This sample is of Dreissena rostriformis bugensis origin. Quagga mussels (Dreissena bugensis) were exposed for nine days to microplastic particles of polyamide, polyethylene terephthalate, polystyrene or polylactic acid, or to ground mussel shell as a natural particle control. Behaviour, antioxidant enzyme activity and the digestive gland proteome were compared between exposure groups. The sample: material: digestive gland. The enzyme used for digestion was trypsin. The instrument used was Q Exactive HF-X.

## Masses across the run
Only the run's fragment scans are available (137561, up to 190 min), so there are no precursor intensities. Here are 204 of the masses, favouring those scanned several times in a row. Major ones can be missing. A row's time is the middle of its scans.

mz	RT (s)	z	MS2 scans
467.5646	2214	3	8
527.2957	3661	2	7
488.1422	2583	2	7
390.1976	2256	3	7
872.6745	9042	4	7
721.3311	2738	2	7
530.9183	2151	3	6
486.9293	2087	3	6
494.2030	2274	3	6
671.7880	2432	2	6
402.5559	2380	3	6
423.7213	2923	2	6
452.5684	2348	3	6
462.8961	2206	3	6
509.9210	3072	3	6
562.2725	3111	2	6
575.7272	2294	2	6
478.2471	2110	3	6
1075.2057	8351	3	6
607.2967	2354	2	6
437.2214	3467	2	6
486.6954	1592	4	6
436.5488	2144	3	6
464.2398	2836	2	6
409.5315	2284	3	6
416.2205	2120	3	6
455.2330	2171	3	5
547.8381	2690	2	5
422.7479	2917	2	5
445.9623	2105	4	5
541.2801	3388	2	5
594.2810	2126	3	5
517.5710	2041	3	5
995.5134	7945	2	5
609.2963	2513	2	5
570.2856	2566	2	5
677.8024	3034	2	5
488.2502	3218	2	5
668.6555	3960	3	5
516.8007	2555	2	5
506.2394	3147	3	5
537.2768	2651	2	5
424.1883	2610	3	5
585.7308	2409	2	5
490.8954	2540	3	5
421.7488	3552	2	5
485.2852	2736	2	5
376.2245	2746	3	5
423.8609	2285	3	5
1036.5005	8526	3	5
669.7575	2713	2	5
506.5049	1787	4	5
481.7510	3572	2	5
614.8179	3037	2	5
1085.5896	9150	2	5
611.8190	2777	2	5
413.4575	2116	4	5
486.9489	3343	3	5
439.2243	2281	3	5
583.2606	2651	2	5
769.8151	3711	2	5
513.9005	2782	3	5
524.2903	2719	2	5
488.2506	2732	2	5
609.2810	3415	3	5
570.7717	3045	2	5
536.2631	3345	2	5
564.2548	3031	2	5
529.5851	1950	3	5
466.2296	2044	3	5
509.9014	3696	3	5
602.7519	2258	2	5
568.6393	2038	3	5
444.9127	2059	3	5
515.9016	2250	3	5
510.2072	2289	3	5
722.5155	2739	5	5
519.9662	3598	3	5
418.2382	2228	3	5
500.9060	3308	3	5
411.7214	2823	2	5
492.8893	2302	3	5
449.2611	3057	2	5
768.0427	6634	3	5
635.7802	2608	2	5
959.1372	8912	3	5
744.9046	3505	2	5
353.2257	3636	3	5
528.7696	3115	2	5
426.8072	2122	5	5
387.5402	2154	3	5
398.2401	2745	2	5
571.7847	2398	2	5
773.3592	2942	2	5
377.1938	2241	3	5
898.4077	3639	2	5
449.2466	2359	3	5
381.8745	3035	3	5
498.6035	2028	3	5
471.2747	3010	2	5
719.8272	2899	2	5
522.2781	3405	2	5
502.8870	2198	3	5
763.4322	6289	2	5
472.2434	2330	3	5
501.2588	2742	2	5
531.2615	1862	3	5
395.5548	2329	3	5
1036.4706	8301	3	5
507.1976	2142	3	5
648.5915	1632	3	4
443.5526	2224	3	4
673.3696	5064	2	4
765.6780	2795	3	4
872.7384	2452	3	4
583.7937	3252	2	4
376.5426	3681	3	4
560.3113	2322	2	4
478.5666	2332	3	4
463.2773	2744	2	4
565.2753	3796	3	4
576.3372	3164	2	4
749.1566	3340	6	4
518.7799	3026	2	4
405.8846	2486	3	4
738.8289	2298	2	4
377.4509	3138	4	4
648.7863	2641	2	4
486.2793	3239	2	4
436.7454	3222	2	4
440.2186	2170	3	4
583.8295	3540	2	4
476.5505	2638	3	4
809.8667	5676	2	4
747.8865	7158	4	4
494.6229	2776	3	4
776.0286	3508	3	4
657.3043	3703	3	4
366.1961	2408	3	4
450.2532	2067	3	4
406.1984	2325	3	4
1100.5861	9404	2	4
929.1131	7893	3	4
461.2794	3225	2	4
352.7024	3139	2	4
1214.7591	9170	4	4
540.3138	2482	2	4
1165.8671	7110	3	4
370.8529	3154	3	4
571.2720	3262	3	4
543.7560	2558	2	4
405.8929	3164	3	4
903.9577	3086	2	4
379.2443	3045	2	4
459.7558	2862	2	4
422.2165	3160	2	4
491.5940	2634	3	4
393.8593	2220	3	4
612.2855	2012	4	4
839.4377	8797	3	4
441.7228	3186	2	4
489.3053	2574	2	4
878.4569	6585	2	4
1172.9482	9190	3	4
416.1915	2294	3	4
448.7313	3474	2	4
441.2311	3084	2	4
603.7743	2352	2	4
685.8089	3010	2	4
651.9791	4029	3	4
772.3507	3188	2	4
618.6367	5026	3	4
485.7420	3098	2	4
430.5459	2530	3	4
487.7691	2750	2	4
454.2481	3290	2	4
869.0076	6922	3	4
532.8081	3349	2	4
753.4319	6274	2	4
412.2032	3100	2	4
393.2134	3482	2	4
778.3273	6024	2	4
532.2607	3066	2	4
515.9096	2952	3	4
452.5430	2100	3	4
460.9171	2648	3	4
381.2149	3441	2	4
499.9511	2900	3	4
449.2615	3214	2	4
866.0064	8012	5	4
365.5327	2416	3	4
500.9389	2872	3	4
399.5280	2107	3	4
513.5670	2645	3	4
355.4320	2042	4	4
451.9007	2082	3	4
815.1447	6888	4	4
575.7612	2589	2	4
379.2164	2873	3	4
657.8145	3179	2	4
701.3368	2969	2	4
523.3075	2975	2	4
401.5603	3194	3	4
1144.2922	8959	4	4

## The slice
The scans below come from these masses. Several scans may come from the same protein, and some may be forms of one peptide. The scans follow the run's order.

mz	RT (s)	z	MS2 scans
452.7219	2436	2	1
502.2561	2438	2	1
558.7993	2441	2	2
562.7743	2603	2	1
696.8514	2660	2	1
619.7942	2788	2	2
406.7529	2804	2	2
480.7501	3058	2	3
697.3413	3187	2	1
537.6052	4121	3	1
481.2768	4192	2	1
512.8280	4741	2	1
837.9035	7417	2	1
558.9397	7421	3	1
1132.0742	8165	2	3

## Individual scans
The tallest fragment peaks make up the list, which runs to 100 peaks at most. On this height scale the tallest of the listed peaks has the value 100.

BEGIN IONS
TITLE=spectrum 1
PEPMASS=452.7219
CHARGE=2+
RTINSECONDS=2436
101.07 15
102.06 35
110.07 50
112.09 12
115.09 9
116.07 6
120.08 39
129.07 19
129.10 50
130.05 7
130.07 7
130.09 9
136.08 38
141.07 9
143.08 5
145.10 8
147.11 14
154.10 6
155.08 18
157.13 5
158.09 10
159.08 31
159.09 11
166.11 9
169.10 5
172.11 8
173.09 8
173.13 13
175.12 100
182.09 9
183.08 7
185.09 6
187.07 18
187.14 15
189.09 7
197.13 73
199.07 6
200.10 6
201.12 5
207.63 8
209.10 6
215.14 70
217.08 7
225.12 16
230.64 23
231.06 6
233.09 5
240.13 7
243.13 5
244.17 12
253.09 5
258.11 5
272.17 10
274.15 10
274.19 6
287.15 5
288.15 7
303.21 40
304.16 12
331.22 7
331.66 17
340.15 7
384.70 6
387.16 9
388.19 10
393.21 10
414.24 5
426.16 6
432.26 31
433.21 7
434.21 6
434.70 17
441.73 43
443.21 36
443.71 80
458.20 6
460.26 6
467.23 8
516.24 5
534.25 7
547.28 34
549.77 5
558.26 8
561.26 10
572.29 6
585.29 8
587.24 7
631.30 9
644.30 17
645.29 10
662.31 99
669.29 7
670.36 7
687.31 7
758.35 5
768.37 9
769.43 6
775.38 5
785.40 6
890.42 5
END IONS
ID: EIDDEKR
Match confidence: 99%
Not ruled out: n/a
Protein: 40S ribosomal protein S6 (DPMN_110450, A0A9D4KD07, Dreissena polymorpha)
Fragment annotation: a1+ (102.06), imm(R-NH3) (112.09), y1-NH3+ (158.09), y1+ (175.12), a2+ (215.14), b2-H2O+ (225.12), b2+ (243.13), y4++ (274.15), y2+ (303.21), y5++ (331.66), b3-H2O+ (340.15), y6++ (388.19), y3-H2O+ (414.24), y3+ (432.26), precursor-H2O++ (443.71), y4+ (547.28), y5-H2O+ (644.30), y5-NH3+ (645.29), y5+ (662.31), y6+ (775.38)

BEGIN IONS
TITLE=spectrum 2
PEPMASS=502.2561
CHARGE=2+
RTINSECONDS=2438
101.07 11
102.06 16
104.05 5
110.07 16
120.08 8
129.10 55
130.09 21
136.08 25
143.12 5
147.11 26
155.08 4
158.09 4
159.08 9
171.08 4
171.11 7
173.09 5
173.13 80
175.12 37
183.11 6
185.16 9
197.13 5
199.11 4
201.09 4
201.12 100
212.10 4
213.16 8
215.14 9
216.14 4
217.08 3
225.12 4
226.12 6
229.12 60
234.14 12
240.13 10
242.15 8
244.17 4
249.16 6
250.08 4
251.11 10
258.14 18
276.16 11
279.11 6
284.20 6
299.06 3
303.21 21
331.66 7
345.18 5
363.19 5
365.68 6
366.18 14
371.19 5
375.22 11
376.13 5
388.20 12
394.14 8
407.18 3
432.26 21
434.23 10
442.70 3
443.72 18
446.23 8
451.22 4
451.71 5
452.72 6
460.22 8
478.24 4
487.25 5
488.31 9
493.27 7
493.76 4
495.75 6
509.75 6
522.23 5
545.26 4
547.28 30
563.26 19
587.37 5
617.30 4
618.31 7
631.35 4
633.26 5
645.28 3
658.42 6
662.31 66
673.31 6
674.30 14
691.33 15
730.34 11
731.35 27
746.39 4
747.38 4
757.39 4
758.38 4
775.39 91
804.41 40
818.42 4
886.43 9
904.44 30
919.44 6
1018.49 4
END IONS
Against scan 1, this peptide measures about 99.07 Da heavier. Shared peaks include that scan's y1+, y2+, y3+, y4+, y5+, y5++, y6+ and y6++.
ID: VEIDDEKR
Match confidence: 99%
Not ruled out: n/a
Protein: 40S ribosomal protein S6 (DPMN_110450, A0A9D4KD07, Dreissena polymorpha)
Fragment annotation: imm(E) (102.06), y1-NH3+ (158.09), y1+ (175.12), a2+ (201.12), b2+ (229.12), y2+ (303.21), y5++ (331.66), y6++ (388.20), y3+ (432.26), y7-H2O++ (443.72), y7++ (452.72), y4+ (547.28), y5-NH3+ (645.28), y5+ (662.31), y6-H2O+ (757.39), y6+ (775.39), y7-H2O+ (886.43), y7+ (904.44)

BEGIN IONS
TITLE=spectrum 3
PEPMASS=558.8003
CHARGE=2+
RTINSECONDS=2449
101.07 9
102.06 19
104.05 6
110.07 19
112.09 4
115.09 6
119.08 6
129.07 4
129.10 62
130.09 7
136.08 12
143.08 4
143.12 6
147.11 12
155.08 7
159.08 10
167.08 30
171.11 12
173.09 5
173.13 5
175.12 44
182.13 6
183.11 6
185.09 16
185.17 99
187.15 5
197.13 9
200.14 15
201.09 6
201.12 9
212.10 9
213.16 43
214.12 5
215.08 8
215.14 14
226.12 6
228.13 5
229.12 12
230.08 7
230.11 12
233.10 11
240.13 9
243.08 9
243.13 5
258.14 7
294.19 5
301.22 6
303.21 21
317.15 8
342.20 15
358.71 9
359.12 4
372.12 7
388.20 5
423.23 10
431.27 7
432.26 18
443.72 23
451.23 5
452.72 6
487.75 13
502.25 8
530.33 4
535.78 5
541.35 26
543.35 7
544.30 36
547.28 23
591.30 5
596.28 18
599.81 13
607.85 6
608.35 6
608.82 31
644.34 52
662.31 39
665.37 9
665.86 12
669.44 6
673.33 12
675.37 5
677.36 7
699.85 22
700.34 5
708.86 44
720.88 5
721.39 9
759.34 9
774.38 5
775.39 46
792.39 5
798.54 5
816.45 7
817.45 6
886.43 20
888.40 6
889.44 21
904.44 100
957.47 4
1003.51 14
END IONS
Relative to scan 2, the neutral mass is about 113.09 Da heavier. Shared peaks include that scan's y2+, y3+, y4+, y5+, y6+, y6++, y7+ and y7++. Moved by the same mass: that scan's b2+ to 342.20 (b3+ here).
ID: LVEIDDEKR
Match confidence: 99%
Not ruled out: n/a
Protein: 40S ribosomal protein S6 (DPMN_110450, A0A9D4KD07, Dreissena polymorpha)
Fragment annotation: imm(E) (102.06), imm(R-NH3) (112.09), y1+ (175.12), a2+ (185.17), b2+ (213.16), y2+ (303.21), b3+ (342.20), y6++ (388.20), y3+ (432.26), y7-H2O++ (443.72), y7++ (452.72), y8++ (502.25), y4+ (547.28), y5+ (662.31), y6+ (775.39), y7-H2O+ (886.43), y7+ (904.44), y8+ (1003.51)

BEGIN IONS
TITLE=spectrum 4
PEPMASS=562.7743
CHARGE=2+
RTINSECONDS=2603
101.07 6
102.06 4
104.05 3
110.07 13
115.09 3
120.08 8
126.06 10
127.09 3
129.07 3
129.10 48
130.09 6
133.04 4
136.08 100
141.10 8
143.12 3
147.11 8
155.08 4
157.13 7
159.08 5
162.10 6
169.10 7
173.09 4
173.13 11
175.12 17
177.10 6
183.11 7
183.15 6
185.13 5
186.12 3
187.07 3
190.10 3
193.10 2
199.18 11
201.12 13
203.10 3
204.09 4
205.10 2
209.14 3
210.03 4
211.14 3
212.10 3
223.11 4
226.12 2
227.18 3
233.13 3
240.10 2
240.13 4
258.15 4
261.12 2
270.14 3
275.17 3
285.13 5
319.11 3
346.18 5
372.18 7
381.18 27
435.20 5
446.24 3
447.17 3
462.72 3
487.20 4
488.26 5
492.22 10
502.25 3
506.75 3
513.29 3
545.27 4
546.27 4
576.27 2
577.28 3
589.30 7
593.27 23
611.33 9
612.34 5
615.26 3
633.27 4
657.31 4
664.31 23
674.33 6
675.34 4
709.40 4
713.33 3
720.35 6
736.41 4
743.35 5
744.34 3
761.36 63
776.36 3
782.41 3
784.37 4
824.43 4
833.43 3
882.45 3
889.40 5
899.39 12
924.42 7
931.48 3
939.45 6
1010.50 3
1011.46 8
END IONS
ID: ISYPATGC[Carbamidomethyl]QK
Match confidence: 99%
Not ruled out: n/a
Protein: 40S ribosomal protein S6 (DPMN_110450, A0A9D4KD07, Dreissena polymorpha)
Fragment annotation: imm(Q) (101.07), y1-H2O+ (129.10), y1-NH3+ (130.09), imm(C(cam)) (133.04), imm(Y) (136.08), internal-PA-CO (141.10), y1+ (147.11), internal-AT-H2O (155.08), internal-TG (159.08), internal-PA (169.10), internal-AT (173.09), a2+ (173.13), b2-H2O+ (183.11), b2+ (201.12), internal-YP-CO (233.13), y2-NH3+ (258.15), internal-YP (261.12), internal-PAT (270.14), y2+ (275.17), internal-TGC[Carbamidomethyl] (319.11), b3-H2O+ (346.18), y7-H2O++ (372.18), y7++ (381.18), y3+ (435.20), internal-TGC[Carbamidomethyl]Q (447.17), y8++ (462.72), internal-PATGC[Carbamidomethyl] (487.20), y4+ (492.22), y5+ (593.27), internal-PATGC[Carbamidomethyl]Q (615.26), y6+ (664.31), y7-H2O+ (743.35), y7-NH3+ (744.34), y7+ (761.36), y8+ (924.42), y9+ (1011.46)

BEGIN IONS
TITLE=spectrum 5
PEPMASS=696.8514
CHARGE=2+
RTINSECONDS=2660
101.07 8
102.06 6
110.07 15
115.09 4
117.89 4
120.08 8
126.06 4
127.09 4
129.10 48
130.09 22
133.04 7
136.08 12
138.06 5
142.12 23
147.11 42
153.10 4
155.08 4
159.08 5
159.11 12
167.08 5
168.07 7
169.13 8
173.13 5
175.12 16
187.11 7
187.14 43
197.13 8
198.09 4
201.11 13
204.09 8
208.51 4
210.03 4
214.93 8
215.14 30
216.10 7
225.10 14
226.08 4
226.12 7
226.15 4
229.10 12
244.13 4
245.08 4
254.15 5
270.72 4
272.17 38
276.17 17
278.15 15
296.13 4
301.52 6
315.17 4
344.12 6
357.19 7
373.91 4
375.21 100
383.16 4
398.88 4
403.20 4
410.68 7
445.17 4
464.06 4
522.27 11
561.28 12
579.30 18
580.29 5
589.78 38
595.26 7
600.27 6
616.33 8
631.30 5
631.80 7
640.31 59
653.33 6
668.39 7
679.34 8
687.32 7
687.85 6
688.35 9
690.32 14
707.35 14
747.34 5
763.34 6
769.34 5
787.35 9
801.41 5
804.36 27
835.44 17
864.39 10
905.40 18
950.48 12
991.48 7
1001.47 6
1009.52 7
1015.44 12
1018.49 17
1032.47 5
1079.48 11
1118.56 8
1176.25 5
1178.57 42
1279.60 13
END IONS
ID: ITGGNDKQGFPMK
Match confidence: 99%
Not ruled out: n/a
Protein: 40S ribosomal protein S6 (DPMN_110450, A0A9D4KD07, Dreissena polymorpha)
Fragment annotation: imm(Q) (101.07), imm(F) (120.08), y1-H2O+ (129.10), y1-NH3+ (130.09), y1+ (147.11), internal-TG (159.08), a2+ (187.14), b2-H2O+ (197.13), internal-TGG-H2O (198.09), internal-PM-CO (201.11), b2+ (215.14), internal-TGG (216.10), internal-PM (229.10), internal-DK (244.13), b3-H2O+ (254.15), y2+ (278.15), internal-GGND (344.12), y3-H2O+ (357.19), y3+ (375.21), y4+ (522.27), y10++ (561.28), y5+ (579.30), y11++ (589.78), y12-H2O++ (631.30), y12-NH3++ (631.80), y12++ (640.31), precursor-H2O++ (687.85), precursor-NH3++ (688.35), y6-NH3+ (690.32), y6+ (707.35), y7+ (835.44), y8+ (950.48), b10-NH3+ (1001.47), b10+ (1018.49), y11+ (1178.57), y12+ (1279.60)

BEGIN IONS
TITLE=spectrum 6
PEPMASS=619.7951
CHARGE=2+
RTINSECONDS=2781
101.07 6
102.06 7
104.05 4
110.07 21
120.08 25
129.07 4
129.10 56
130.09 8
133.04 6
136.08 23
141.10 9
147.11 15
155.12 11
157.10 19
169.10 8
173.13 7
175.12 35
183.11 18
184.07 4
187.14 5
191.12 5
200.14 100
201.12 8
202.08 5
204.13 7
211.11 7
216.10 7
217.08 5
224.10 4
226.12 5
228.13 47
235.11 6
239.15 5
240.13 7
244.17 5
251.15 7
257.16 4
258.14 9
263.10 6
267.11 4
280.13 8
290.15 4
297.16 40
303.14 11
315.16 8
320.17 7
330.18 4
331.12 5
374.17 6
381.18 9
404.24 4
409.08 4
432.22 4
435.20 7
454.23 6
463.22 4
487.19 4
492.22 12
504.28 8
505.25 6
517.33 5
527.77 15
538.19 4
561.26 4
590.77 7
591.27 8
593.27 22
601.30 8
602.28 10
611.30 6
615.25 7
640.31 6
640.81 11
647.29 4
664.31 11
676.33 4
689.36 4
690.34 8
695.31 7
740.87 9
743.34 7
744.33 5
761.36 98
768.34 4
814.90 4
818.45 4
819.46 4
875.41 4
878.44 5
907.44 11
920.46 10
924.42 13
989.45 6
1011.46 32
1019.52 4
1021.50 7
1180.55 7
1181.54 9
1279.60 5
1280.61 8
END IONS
Relative to scan 4, the neutral mass is about 114.04 Da heavier. Recurring here: that scan's y3+, y4+, y5+, y6+, y7+, y7++, y8+ and y9+. Shifted by that mass: that scan's b2+ to 315.16 (b3+ here).
ID: NISYPATGC[Carbamidomethyl]QK
Match confidence: 99%
Not ruled out: n/a
Protein: 40S ribosomal protein S6 (DPMN_110450, A0A9D4KD07, Dreissena polymorpha)
Fragment annotation: imm(Q) (101.07), y1-H2O+ (129.10), y1-NH3+ (130.09), imm(C(cam)) (133.04), imm(Y) (136.08), internal-PA-CO (141.10), y1+ (147.11), internal-PA (169.10), internal-IS-CO (173.13), internal-IS-H2O (183.11), a2+ (200.14), internal-IS (201.12), b2-NH3+ (211.11), b2+ (228.13), y2-H2O+ (257.16), y2-NH3+ (258.14), b3-H2O+ (297.16), b3+ (315.16), y7++ (381.18), y3+ (435.20), internal-PATGC[Carbamidomethyl] (487.19), y4+ (492.22), y5+ (593.27), internal-PATGC[Carbamidomethyl]Q (615.25), y6+ (664.31), y7-NH3+ (744.33), y7+ (761.36), y8+ (924.42), y9+ (1011.46)

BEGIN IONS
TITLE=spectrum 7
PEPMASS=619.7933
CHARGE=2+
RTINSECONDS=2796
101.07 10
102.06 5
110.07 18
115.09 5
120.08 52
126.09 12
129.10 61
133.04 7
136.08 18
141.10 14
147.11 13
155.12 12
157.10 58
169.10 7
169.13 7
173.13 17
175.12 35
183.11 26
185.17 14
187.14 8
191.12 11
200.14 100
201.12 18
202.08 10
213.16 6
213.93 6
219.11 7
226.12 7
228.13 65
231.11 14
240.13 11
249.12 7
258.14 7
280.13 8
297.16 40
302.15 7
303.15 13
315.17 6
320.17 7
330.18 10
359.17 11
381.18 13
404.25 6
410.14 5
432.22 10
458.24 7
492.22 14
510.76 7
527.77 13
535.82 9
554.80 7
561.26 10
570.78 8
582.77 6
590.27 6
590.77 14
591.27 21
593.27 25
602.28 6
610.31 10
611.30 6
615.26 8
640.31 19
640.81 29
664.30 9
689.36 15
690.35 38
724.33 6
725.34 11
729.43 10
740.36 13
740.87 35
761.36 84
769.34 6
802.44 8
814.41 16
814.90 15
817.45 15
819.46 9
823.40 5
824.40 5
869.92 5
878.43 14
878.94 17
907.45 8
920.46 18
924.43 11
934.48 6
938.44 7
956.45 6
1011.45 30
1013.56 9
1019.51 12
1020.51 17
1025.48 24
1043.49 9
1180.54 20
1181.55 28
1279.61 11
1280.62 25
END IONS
Same precursor as scan 6 and at about the same time. The peaks in common include that scan's y1+, y4+, y5+, y6+, y7+, y7++, y8+ and y9+.
ID: NISYPATGC[Carbamidomethyl]QK
Match confidence: 99%
Not ruled out: n/a
Protein: 40S ribosomal protein S6 (DPMN_110450, A0A9D4KD07, Dreissena polymorpha)
Fragment annotation: imm(Q) (101.07), y1-H2O+ (129.10), imm(C(cam)) (133.04), imm(Y) (136.08), y1+ (147.11), a2+ (200.14), b2+ (228.13), y2-NH3+ (258.14), b3-H2O+ (297.16), b3+ (315.17), y7++ (381.18), y4+ (492.22), y5+ (593.27), internal-PATGC[Carbamidomethyl]Q (615.26), y6+ (664.30), y7+ (761.36), y8+ (924.43), y9+ (1011.45)

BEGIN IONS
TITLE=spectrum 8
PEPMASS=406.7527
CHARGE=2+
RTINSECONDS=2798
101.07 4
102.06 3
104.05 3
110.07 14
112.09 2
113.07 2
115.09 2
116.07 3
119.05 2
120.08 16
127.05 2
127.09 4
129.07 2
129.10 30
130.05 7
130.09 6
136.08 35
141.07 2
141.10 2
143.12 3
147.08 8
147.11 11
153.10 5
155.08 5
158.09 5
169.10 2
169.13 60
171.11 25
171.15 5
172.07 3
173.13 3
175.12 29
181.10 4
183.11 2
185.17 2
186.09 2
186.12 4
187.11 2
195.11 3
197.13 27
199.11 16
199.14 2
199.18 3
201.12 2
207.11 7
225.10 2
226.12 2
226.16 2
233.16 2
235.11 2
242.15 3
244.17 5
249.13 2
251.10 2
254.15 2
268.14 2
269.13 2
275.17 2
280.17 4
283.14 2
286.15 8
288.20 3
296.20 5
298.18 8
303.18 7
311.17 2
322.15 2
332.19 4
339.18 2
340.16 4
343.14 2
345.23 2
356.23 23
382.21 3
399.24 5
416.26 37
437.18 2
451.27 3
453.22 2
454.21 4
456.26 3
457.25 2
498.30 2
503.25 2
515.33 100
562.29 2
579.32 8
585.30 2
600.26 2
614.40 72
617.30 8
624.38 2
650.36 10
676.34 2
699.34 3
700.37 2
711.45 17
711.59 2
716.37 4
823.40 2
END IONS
ID: TPVVLQR
Match confidence: 99%
Not ruled out: n/a
Protein: 40S ribosomal protein S6 (DPMN_110450, A0A9D4KD07, Dreissena polymorpha)
Fragment annotation: imm(Q) (101.07), imm(R-NH3) (112.09), y1-NH3+ (158.09), internal-PV-CO (169.13), a2+ (171.11), internal-VV-CO (171.15), y1+ (175.12), b2-H2O+ (181.10), internal-PV (197.13), b2+ (199.11), internal-VV (199.14), internal-LQ (242.15), b3-H2O+ (280.17), y2-NH3+ (286.15), internal-PVV (296.20), b3+ (298.18), y2+ (303.18), y6++ (356.23), y3-NH3+ (399.24), y3+ (416.26), y4-NH3+ (498.30), y4+ (515.33), y5+ (614.40), y6+ (711.45)

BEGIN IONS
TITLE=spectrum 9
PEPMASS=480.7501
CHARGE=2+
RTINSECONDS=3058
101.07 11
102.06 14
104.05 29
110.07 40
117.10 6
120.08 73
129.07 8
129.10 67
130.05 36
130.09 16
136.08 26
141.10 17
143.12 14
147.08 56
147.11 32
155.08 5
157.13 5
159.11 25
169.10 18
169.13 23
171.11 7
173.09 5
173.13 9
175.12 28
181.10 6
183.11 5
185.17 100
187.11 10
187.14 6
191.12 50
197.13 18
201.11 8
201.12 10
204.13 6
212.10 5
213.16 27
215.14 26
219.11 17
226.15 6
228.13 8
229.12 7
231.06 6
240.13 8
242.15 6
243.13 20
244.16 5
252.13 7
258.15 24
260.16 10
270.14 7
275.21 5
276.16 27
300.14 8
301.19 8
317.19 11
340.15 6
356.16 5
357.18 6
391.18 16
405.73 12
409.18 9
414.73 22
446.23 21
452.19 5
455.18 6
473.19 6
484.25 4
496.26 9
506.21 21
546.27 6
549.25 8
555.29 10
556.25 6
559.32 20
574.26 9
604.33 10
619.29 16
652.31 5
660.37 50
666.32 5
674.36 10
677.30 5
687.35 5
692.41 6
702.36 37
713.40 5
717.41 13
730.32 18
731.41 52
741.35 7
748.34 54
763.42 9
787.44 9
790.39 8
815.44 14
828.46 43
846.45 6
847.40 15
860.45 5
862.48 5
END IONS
Compared with scan 3, this peptide measures about 156.10 Da lighter. The peaks in common include that scan's b2+. Shifted by that mass: that scan's y2+ to 147.11 (y1+ here), y3+ to 276.16 (y2+ here), y4+ to 391.18 (y3+ here), y5+ to 506.21 (y4+ here), y6+ to 619.29 (y5+ here).
ID: LVEIDDEK
Match confidence: 99%
Not ruled out: n/a
Protein: 40S ribosomal protein S6 (DPMN_110450, A0A9D4KD07, Dreissena polymorpha)
Fragment annotation: imm(E) (102.06), y1-H2O+ (129.10), y1-NH3+ (130.09), y1+ (147.11), a2+ (185.17), b2+ (213.16), y2-H2O+ (258.15), y2+ (276.16), y3+ (391.18), internal-EIDD (473.19), y4+ (506.21), y5+ (619.29), y6-H2O+ (730.32), y6+ (748.34), y7+ (847.40)

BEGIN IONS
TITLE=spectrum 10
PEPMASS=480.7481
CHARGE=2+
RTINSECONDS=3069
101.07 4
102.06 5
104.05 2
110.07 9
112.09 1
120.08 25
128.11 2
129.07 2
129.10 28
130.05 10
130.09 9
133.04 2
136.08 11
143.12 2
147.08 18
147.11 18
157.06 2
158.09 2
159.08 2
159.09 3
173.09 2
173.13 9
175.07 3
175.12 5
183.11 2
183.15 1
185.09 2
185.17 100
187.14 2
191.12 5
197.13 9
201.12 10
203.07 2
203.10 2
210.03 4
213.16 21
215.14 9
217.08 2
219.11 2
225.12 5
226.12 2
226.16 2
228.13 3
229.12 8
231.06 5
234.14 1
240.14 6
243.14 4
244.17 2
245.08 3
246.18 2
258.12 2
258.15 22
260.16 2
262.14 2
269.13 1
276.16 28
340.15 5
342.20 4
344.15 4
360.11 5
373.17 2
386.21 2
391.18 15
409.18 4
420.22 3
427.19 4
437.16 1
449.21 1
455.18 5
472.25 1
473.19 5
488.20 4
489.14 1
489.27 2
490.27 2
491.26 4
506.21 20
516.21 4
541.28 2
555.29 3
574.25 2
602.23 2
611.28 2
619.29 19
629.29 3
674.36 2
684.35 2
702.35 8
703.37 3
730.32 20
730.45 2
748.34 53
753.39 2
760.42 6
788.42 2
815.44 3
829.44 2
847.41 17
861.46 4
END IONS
Same precursor as scan 9 and at about the same time. The peaks in common include scan 9's b2+, y1+, y2+, y3+, y4+, y5+, y6+ and y7+.
ID: LVEIDDEK
Match confidence: 99%
Not ruled out: n/a
Protein: 40S ribosomal protein S6 (DPMN_110450, A0A9D4KD07, Dreissena polymorpha)
Fragment annotation: imm(E) (102.06), y1-H2O+ (129.10), y1-NH3+ (130.09), y1+ (147.11), a2+ (185.17), internal-VE-CO (201.12), internal-DD-CO (203.07), b2+ (213.16), internal-EI-CO (215.14), internal-DE-CO (217.08), internal-EI-H2O (225.12), internal-VE (229.12), internal-DD (231.06), internal-EI (243.14), internal-DE (245.08), y2-H2O+ (258.15), y2+ (276.16), b3+ (342.20), internal-IDD (344.15), internal-DDE (360.11), y3-H2O+ (373.17), y3+ (391.18), internal-EIDD (473.19), y4-H2O+ (488.20), y4+ (506.21), y5+ (619.29), y6-H2O+ (730.32), y6+ (748.34), y7+ (847.41)

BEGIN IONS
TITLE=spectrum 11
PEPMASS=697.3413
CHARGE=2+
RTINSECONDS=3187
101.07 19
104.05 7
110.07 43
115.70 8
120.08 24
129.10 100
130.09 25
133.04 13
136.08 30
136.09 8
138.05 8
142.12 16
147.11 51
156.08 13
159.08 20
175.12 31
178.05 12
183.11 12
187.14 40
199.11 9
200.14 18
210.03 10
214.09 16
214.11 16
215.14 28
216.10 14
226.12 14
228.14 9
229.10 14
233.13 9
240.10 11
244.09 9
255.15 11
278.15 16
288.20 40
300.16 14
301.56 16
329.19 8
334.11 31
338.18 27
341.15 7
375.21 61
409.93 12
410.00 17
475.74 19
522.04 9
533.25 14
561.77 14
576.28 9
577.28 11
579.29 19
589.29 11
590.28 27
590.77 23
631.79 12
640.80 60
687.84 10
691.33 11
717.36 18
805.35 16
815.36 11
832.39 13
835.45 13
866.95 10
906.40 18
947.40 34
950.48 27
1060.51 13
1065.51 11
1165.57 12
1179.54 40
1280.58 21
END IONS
Relative to scan 5, this peptide measures about 0.98 Da heavier. Recurring here: that scan's b2+, y1+, y2+, y3+, y5+, y7+ and y8+. Shifted by that mass, divided by the ion's charge: scan 5's y10++ to 561.77, y11+ to 1179.54, y11++ to 590.28, y12+ to 1280.58, y12++ to 640.80.
ID: ITGGN[Deamidated]DKQGFPMK
Match confidence: 99%
Not ruled out: n/a
Protein: 40S ribosomal protein S6 (DPMN_110450, A0A9D4KD07, Dreissena polymorpha)
Fragment annotation: imm(Q) (101.07), imm(M) (104.05), imm(F) (120.08), y1-H2O+ (129.10), y1-NH3+ (130.09), y1+ (147.11), a2+ (187.14), b2+ (215.14), internal-TGG (216.10), y2+ (278.15), b4+ (329.19), y3+ (375.21), y8++ (475.74), y9++ (533.25), y10++ (561.77), y5+ (579.29), y11++ (590.28), y12-H2O++ (631.79), y12++ (640.80), y7+ (835.45), y8+ (950.48), y9+ (1065.51), y11+ (1179.54), y12+ (1280.58)

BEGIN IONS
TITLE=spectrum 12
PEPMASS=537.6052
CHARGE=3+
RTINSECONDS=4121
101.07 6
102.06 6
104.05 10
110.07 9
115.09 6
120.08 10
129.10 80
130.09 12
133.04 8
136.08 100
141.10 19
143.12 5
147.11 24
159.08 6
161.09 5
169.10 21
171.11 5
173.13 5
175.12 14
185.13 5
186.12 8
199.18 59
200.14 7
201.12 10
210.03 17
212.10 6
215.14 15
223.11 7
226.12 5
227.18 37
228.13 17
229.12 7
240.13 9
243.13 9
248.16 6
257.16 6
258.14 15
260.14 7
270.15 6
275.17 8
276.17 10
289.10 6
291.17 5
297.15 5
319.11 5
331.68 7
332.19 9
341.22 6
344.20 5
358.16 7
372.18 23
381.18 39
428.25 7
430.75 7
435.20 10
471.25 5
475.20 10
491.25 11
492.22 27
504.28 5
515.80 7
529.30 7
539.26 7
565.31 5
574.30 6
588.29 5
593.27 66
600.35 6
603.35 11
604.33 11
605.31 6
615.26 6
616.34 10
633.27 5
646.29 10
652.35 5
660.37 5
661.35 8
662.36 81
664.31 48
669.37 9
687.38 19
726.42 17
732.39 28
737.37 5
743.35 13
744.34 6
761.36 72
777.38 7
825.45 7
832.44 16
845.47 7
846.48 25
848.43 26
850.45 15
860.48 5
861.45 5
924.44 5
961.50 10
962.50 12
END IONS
Compared with scan 6, this peptide measures about 372.22 Da heavier. Shared peaks include that scan's y1+, y3+, y4+, y5+, y6+, y7+ and y7++. Moved by the same mass: that scan's b2+ to 600.35 (b5+ here), b3+ to 687.38 (b6+ here).
ID: MKLNISYPATGC[Carbamidomethyl]QK
Match confidence: 99%
Not ruled out: n/a
Protein: 40S ribosomal protein S6 (DPMN_110450, A0A9D4KD07, Dreissena polymorpha)
Fragment annotation: imm(Q) (101.07), imm(M) (104.05), y1-H2O+ (129.10), y1-NH3+ (130.09), imm(C(cam)) (133.04), imm(Y) (136.08), y1+ (147.11), y2-H2O+ (257.16), y2-NH3+ (258.14), b2+ (260.14), internal-PAT (270.15), y2+ (275.17), internal-TGC[Carbamidomethyl] (319.11), internal-LNI (341.22), b6++ (344.20), y7-H2O++ (372.18), y7++ (381.18), internal-LNIS (428.25), y3+ (435.20), y4-NH3+ (475.20), y4+ (492.22), y5+ (593.27), b5+ (600.35), internal-PATGC[Carbamidomethyl]Q (615.26), y6-H2O+ (646.29), y6+ (664.31), b6-H2O+ (669.37), b6+ (687.38), y7-H2O+ (743.35), y7+ (761.36), b7-H2O+ (832.44), b7+ (850.45)
Likely co-fragmented peptide: LEDLIAEGSK (2+, m/z 537.79): b2+ (243.13), y3+ (291.17), b3+ (358.16), y5+ (491.25), y6+ (604.33)

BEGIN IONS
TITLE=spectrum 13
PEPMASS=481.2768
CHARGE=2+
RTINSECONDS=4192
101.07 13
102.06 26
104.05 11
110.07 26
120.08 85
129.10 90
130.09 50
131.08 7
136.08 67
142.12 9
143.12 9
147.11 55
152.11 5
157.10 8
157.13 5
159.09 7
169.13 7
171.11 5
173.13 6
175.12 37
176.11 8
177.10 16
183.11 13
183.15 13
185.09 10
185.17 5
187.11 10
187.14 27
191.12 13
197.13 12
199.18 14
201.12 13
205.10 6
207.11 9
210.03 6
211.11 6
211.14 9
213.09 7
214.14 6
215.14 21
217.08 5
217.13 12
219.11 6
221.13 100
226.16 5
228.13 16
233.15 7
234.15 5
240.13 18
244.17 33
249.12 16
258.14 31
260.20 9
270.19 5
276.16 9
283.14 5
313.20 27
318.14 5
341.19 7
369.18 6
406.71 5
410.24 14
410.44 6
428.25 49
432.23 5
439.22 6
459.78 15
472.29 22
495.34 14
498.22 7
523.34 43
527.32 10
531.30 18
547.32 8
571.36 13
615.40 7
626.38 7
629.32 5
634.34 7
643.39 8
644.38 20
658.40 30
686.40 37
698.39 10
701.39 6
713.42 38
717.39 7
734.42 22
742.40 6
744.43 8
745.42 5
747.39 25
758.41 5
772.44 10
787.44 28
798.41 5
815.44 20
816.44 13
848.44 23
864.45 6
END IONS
ID: [Carbamyl]-LRPLYEK
Match confidence: 75%
Not ruled out: n/a
Protein: 40S ribosomal protein S6 (DPMN_110450, A0A9D4KD07, Dreissena polymorpha), if the peptide is right
Fragment annotation: imm(E) (102.06), a1+ (129.10), y1-NH3+ (130.09), imm(Y) (136.08), y1+ (147.11), b1+ (157.10), y2-H2O+ (258.14), y2+ (276.16), b2+ (313.20), y3+ (439.22), a4+ (495.34), b4+ (523.34), a5+ (658.40), b5+ (686.40), y6-H2O+ (787.44), b6-NH3+ (798.41), b6+ (815.44)

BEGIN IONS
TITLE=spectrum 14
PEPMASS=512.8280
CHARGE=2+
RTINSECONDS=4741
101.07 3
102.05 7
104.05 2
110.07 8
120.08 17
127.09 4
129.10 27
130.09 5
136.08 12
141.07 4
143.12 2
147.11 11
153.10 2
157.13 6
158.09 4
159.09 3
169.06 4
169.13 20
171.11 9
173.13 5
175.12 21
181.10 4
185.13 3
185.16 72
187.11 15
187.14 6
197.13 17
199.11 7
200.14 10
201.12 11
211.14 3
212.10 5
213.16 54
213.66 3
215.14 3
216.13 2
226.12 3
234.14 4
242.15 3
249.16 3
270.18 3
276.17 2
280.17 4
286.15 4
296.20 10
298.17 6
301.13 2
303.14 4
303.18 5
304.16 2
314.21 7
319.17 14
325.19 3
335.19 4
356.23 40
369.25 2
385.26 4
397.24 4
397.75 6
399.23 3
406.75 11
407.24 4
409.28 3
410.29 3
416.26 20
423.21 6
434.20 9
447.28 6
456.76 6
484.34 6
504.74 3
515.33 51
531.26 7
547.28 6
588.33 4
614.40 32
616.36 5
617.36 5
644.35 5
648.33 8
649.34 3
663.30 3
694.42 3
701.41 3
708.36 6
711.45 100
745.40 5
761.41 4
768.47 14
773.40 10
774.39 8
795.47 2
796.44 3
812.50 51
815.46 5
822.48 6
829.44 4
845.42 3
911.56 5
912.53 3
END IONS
Compared with scan 8, this peptide measures about 212.15 Da heavier. Recurring here: that scan's y1+, y2+, y3+, y4+, y5+, y6+ and y6++.
ID: LVTPVVLQR
Match confidence: 99%
Not ruled out: n/a
Protein: 40S ribosomal protein S6 (DPMN_110450, A0A9D4KD07, Dreissena polymorpha)
Fragment annotation: imm(Q) (101.07), y1-NH3+ (158.09), internal-PV-CO (169.13), internal-TP-CO (171.11), internal-VT-CO (173.13), y1+ (175.12), internal-TP-H2O (181.10), a2+ (185.16), internal-PV (197.13), internal-TP (199.11), internal-VT (201.12), b2+ (213.16), internal-LQ (242.15), internal-VTP-H2O (280.17), y2-NH3+ (286.15), b3-H2O+ (296.20), internal-VTP (298.17), y2+ (303.18), b3+ (314.21), y6++ (356.23), internal-VTPV (397.24), y7-H2O++ (397.75), y3-NH3+ (399.23), y7++ (406.75), internal-PVVL (409.28), y3+ (416.26), y8-H2O++ (447.28), y4+ (515.33), y5+ (614.40), y6-NH3+ (694.42), y6+ (711.45), y7-NH3+ (795.47), y7+ (812.50), y8+ (911.56)
Likely co-fragmented peptide: IPNILEQAK (2+, m/z 513.31): y1+ (147.11), b2+ (211.14), b3+ (325.19), y5+ (588.33), y6+ (701.41), y7+ (815.46)

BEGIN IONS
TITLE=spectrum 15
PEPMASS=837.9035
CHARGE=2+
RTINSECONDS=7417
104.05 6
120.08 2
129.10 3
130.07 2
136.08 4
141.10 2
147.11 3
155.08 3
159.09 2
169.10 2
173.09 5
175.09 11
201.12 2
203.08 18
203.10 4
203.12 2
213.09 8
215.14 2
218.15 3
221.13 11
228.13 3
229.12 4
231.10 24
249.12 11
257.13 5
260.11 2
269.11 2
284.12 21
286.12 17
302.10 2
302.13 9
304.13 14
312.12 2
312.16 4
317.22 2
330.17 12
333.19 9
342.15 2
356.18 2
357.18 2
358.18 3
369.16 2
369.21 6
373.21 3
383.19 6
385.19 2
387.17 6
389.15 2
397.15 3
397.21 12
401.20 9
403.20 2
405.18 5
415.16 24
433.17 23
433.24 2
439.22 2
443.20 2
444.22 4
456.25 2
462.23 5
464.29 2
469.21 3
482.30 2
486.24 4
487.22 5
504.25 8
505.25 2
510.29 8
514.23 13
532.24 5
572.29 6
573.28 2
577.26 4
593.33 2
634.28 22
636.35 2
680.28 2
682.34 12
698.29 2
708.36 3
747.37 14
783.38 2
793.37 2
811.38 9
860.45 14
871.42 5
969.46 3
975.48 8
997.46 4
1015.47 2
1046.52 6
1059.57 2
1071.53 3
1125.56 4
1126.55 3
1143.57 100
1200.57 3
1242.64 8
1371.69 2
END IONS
ID: MATEVPADILGDEWK
Match confidence: 99%
Not ruled out: n/a
Protein: 40S ribosomal protein S6 (DPMN_110450, A0A9D4KD07, Dreissena polymorpha)
Fragment annotation: imm(M) (104.05), y1-H2O+ (129.10), internal-PA-CO (141.10), y1+ (147.11), internal-AT-H2O (155.08), imm(W) (159.09), internal-PA (169.10), internal-AT (173.09), a2+ (175.09), internal-EV-CO (201.12), b2+ (203.08), internal-TE-CO (203.10), internal-TE-H2O (213.09), internal-EV (229.12), internal-TE (231.10), internal-PAD (284.12), b3-H2O+ (286.12), internal-GDE (302.10), internal-ATE (302.13), b3+ (304.13), internal-TEV-H2O (312.16), internal-TEV (330.17), y2+ (333.19), internal-VPAD (383.19), internal-EVPA (397.21), internal-ATEV (401.20), a4+ (405.18), b4-H2O+ (415.16), b4+ (433.17), y3-H2O+ (444.22), y3+ (462.23), internal-PADIL (510.29), b5-H2O+ (514.23), b5+ (532.24), y10++ (572.29), y4+ (577.26), y5+ (634.28), y6+ (747.37), y7+ (860.45), y8+ (975.48), y9+ (1046.52), y10-H2O+ (1125.56), y10-NH3+ (1126.55), y10+ (1143.57), y11+ (1242.64), y12+ (1371.69)
Likely co-fragmented peptide: TFVQESIYDEFVAK (2+, m/z 838.42): y2+ (218.15), b2+ (249.12), y3+ (317.22), y4+ (464.29), y5+ (593.33), y6+ (708.36), y7+ (871.42), y9+ (1071.53), y10+ (1200.57)

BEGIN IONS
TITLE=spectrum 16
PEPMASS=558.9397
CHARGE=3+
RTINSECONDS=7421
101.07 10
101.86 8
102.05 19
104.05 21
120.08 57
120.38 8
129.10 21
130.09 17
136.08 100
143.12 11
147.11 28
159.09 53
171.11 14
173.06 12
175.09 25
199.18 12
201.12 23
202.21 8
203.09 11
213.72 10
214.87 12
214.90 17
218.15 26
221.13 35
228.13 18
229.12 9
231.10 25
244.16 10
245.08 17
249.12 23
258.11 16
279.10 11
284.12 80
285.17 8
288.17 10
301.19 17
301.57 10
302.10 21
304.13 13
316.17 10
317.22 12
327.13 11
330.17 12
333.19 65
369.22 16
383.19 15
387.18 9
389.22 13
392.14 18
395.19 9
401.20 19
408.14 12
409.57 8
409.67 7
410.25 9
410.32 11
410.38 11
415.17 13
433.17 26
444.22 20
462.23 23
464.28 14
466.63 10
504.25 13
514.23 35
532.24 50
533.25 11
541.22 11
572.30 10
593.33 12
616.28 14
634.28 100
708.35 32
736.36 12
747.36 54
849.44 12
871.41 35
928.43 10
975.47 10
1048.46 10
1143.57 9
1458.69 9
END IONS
The same neutral mass as scan 15, at another charge and at about the same time. Shared peaks include scan 15's y1+, y2+, y3+, y5+, y6+, y8+, y10+ and y10++.
ID: MATEVPADILGDEWK
Match confidence: 99%
Not ruled out: n/a
Protein: 40S ribosomal protein S6 (DPMN_110450, A0A9D4KD07, Dreissena polymorpha)
Fragment annotation: imm(E) (102.05), imm(M) (104.05), y1-H2O+ (129.10), y1-NH3+ (130.09), y1+ (147.11), imm(W) (159.09), a2+ (175.09), b2+ (203.09), internal-PAD (284.12), internal-GDE (302.10), b3+ (304.13), y2-NH3+ (316.17), y2+ (333.19), internal-VPAD (383.19), internal-ATEV (401.20), b4-H2O+ (415.17), b4+ (433.17), y3-H2O+ (444.22), y3+ (462.23), a5+ (504.25), b5-H2O+ (514.23), b5+ (532.24), y10++ (572.30), y5-H2O+ (616.28), y5+ (634.28), y6+ (747.36), b9+ (928.43), y8+ (975.47), y10+ (1143.57)
Likely co-fragmented peptide: TFVQESIYDEFVAK (3+, m/z 559.28): y2+ (218.15), b2+ (249.12), y3+ (317.22), y4+ (464.28), y5+ (593.33), y6+ (708.35), y7+ (871.41)

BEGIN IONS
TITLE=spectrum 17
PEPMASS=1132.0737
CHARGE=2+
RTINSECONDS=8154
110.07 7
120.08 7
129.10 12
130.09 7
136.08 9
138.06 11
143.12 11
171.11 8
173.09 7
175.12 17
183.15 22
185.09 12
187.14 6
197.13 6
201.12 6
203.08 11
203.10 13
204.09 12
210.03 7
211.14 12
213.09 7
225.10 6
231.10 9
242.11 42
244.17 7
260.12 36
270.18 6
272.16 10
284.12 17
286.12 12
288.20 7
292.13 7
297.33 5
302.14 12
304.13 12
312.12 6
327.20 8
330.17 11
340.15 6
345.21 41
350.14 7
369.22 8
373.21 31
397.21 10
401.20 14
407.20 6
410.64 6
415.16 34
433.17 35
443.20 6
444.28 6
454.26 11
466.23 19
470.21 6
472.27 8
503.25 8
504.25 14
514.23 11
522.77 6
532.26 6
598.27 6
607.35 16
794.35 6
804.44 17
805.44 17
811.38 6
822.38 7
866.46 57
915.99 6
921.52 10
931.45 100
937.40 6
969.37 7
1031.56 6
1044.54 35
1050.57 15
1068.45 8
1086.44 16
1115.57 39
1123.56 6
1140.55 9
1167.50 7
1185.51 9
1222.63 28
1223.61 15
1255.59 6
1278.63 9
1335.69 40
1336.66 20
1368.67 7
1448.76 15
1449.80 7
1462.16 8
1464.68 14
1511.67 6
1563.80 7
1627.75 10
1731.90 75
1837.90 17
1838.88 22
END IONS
Against scan 16, the neutral mass is about 588.34 Da heavier. The peaks in common include scan 16's b2+, b3+ and b4+. Moved by the same mass: that scan's y2+ to 921.52 (y7+ here), y3+ to 1050.57 (y8+ here), y5+ to 1222.63 (y10+ here), y6+ to 1335.69 (y11+ here), y8+ to 1563.80 (y13+ here).
ID: MATEVPADILGDEWKGYVLR
Match confidence: 99%
Not ruled out: n/a
Protein: 40S ribosomal protein S6 (DPMN_110450, A0A9D4KD07, Dreissena polymorpha)
Fragment annotation: imm(Y) (136.08), y1+ (175.12), b2+ (203.08), internal-PAD (284.12), b3-H2O+ (286.12), y2+ (288.20), internal-ATE (302.14), b3+ (304.13), internal-TEV (330.17), internal-EVPA (397.21), internal-ATEV (401.20), b4-H2O+ (415.16), b4+ (433.17), b5-H2O+ (514.23), y5+ (607.35), y15++ (866.46), y16++ (915.99), y7+ (921.52), y8+ (1050.57), precursor-NH3++ (1123.56), y10+ (1222.63), y11+ (1335.69), y13+ (1563.80), y15+ (1731.90)

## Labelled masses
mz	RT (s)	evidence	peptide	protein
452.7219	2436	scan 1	EIDDEKR	40S ribosomal protein S6 (A0A9D4KD07)
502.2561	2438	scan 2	VEIDDEKR	40S ribosomal protein S6 (A0A9D4KD07)
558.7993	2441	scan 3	LVEIDDEKR	40S ribosomal protein S6 (A0A9D4KD07)
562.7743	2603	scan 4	ISYPATGC[Carbamidomethyl]QK	40S ribosomal protein S6 (A0A9D4KD07)
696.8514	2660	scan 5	ITGGNDKQGFPMK	40S ribosomal protein S6 (A0A9D4KD07)
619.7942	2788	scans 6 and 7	NISYPATGC[Carbamidomethyl]QK	40S ribosomal protein S6 (A0A9D4KD07)
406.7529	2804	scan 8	TPVVLQR	40S ribosomal protein S6 (A0A9D4KD07)
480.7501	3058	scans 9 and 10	LVEIDDEK	40S ribosomal protein S6 (A0A9D4KD07)
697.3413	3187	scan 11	ITGGN[Deamidated]DKQGFPMK	40S ribosomal protein S6 (A0A9D4KD07)
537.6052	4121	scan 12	MKLNISYPATGC[Carbamidomethyl]QK	40S ribosomal protein S6 (A0A9D4KD07)
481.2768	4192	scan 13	[Carbamyl]-LRPLYEK (uncertain)	40S ribosomal protein S6 (A0A9D4KD07), if the peptide is right
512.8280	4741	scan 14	LVTPVVLQR	40S ribosomal protein S6 (A0A9D4KD07)
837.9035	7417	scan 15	MATEVPADILGDEWK	40S ribosomal protein S6 (A0A9D4KD07)
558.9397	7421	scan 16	MATEVPADILGDEWK	40S ribosomal protein S6 (A0A9D4KD07)
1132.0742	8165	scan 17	MATEVPADILGDEWKGYVLR	40S ribosomal protein S6 (A0A9D4KD07)

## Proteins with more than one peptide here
- Scans 1, 2, 3, 4, 5, 6, 7, 8, 9, 10, 11, 12, 14, 15, 16 and 17: 12 peptides of 40S ribosomal protein S6 (DPMN_110450, A0A9D4KD07, Dreissena polymorpha). These scans cover residues 1-23, 32-64 and 180-188 of its 247 residues. Scan 13 may belong here too.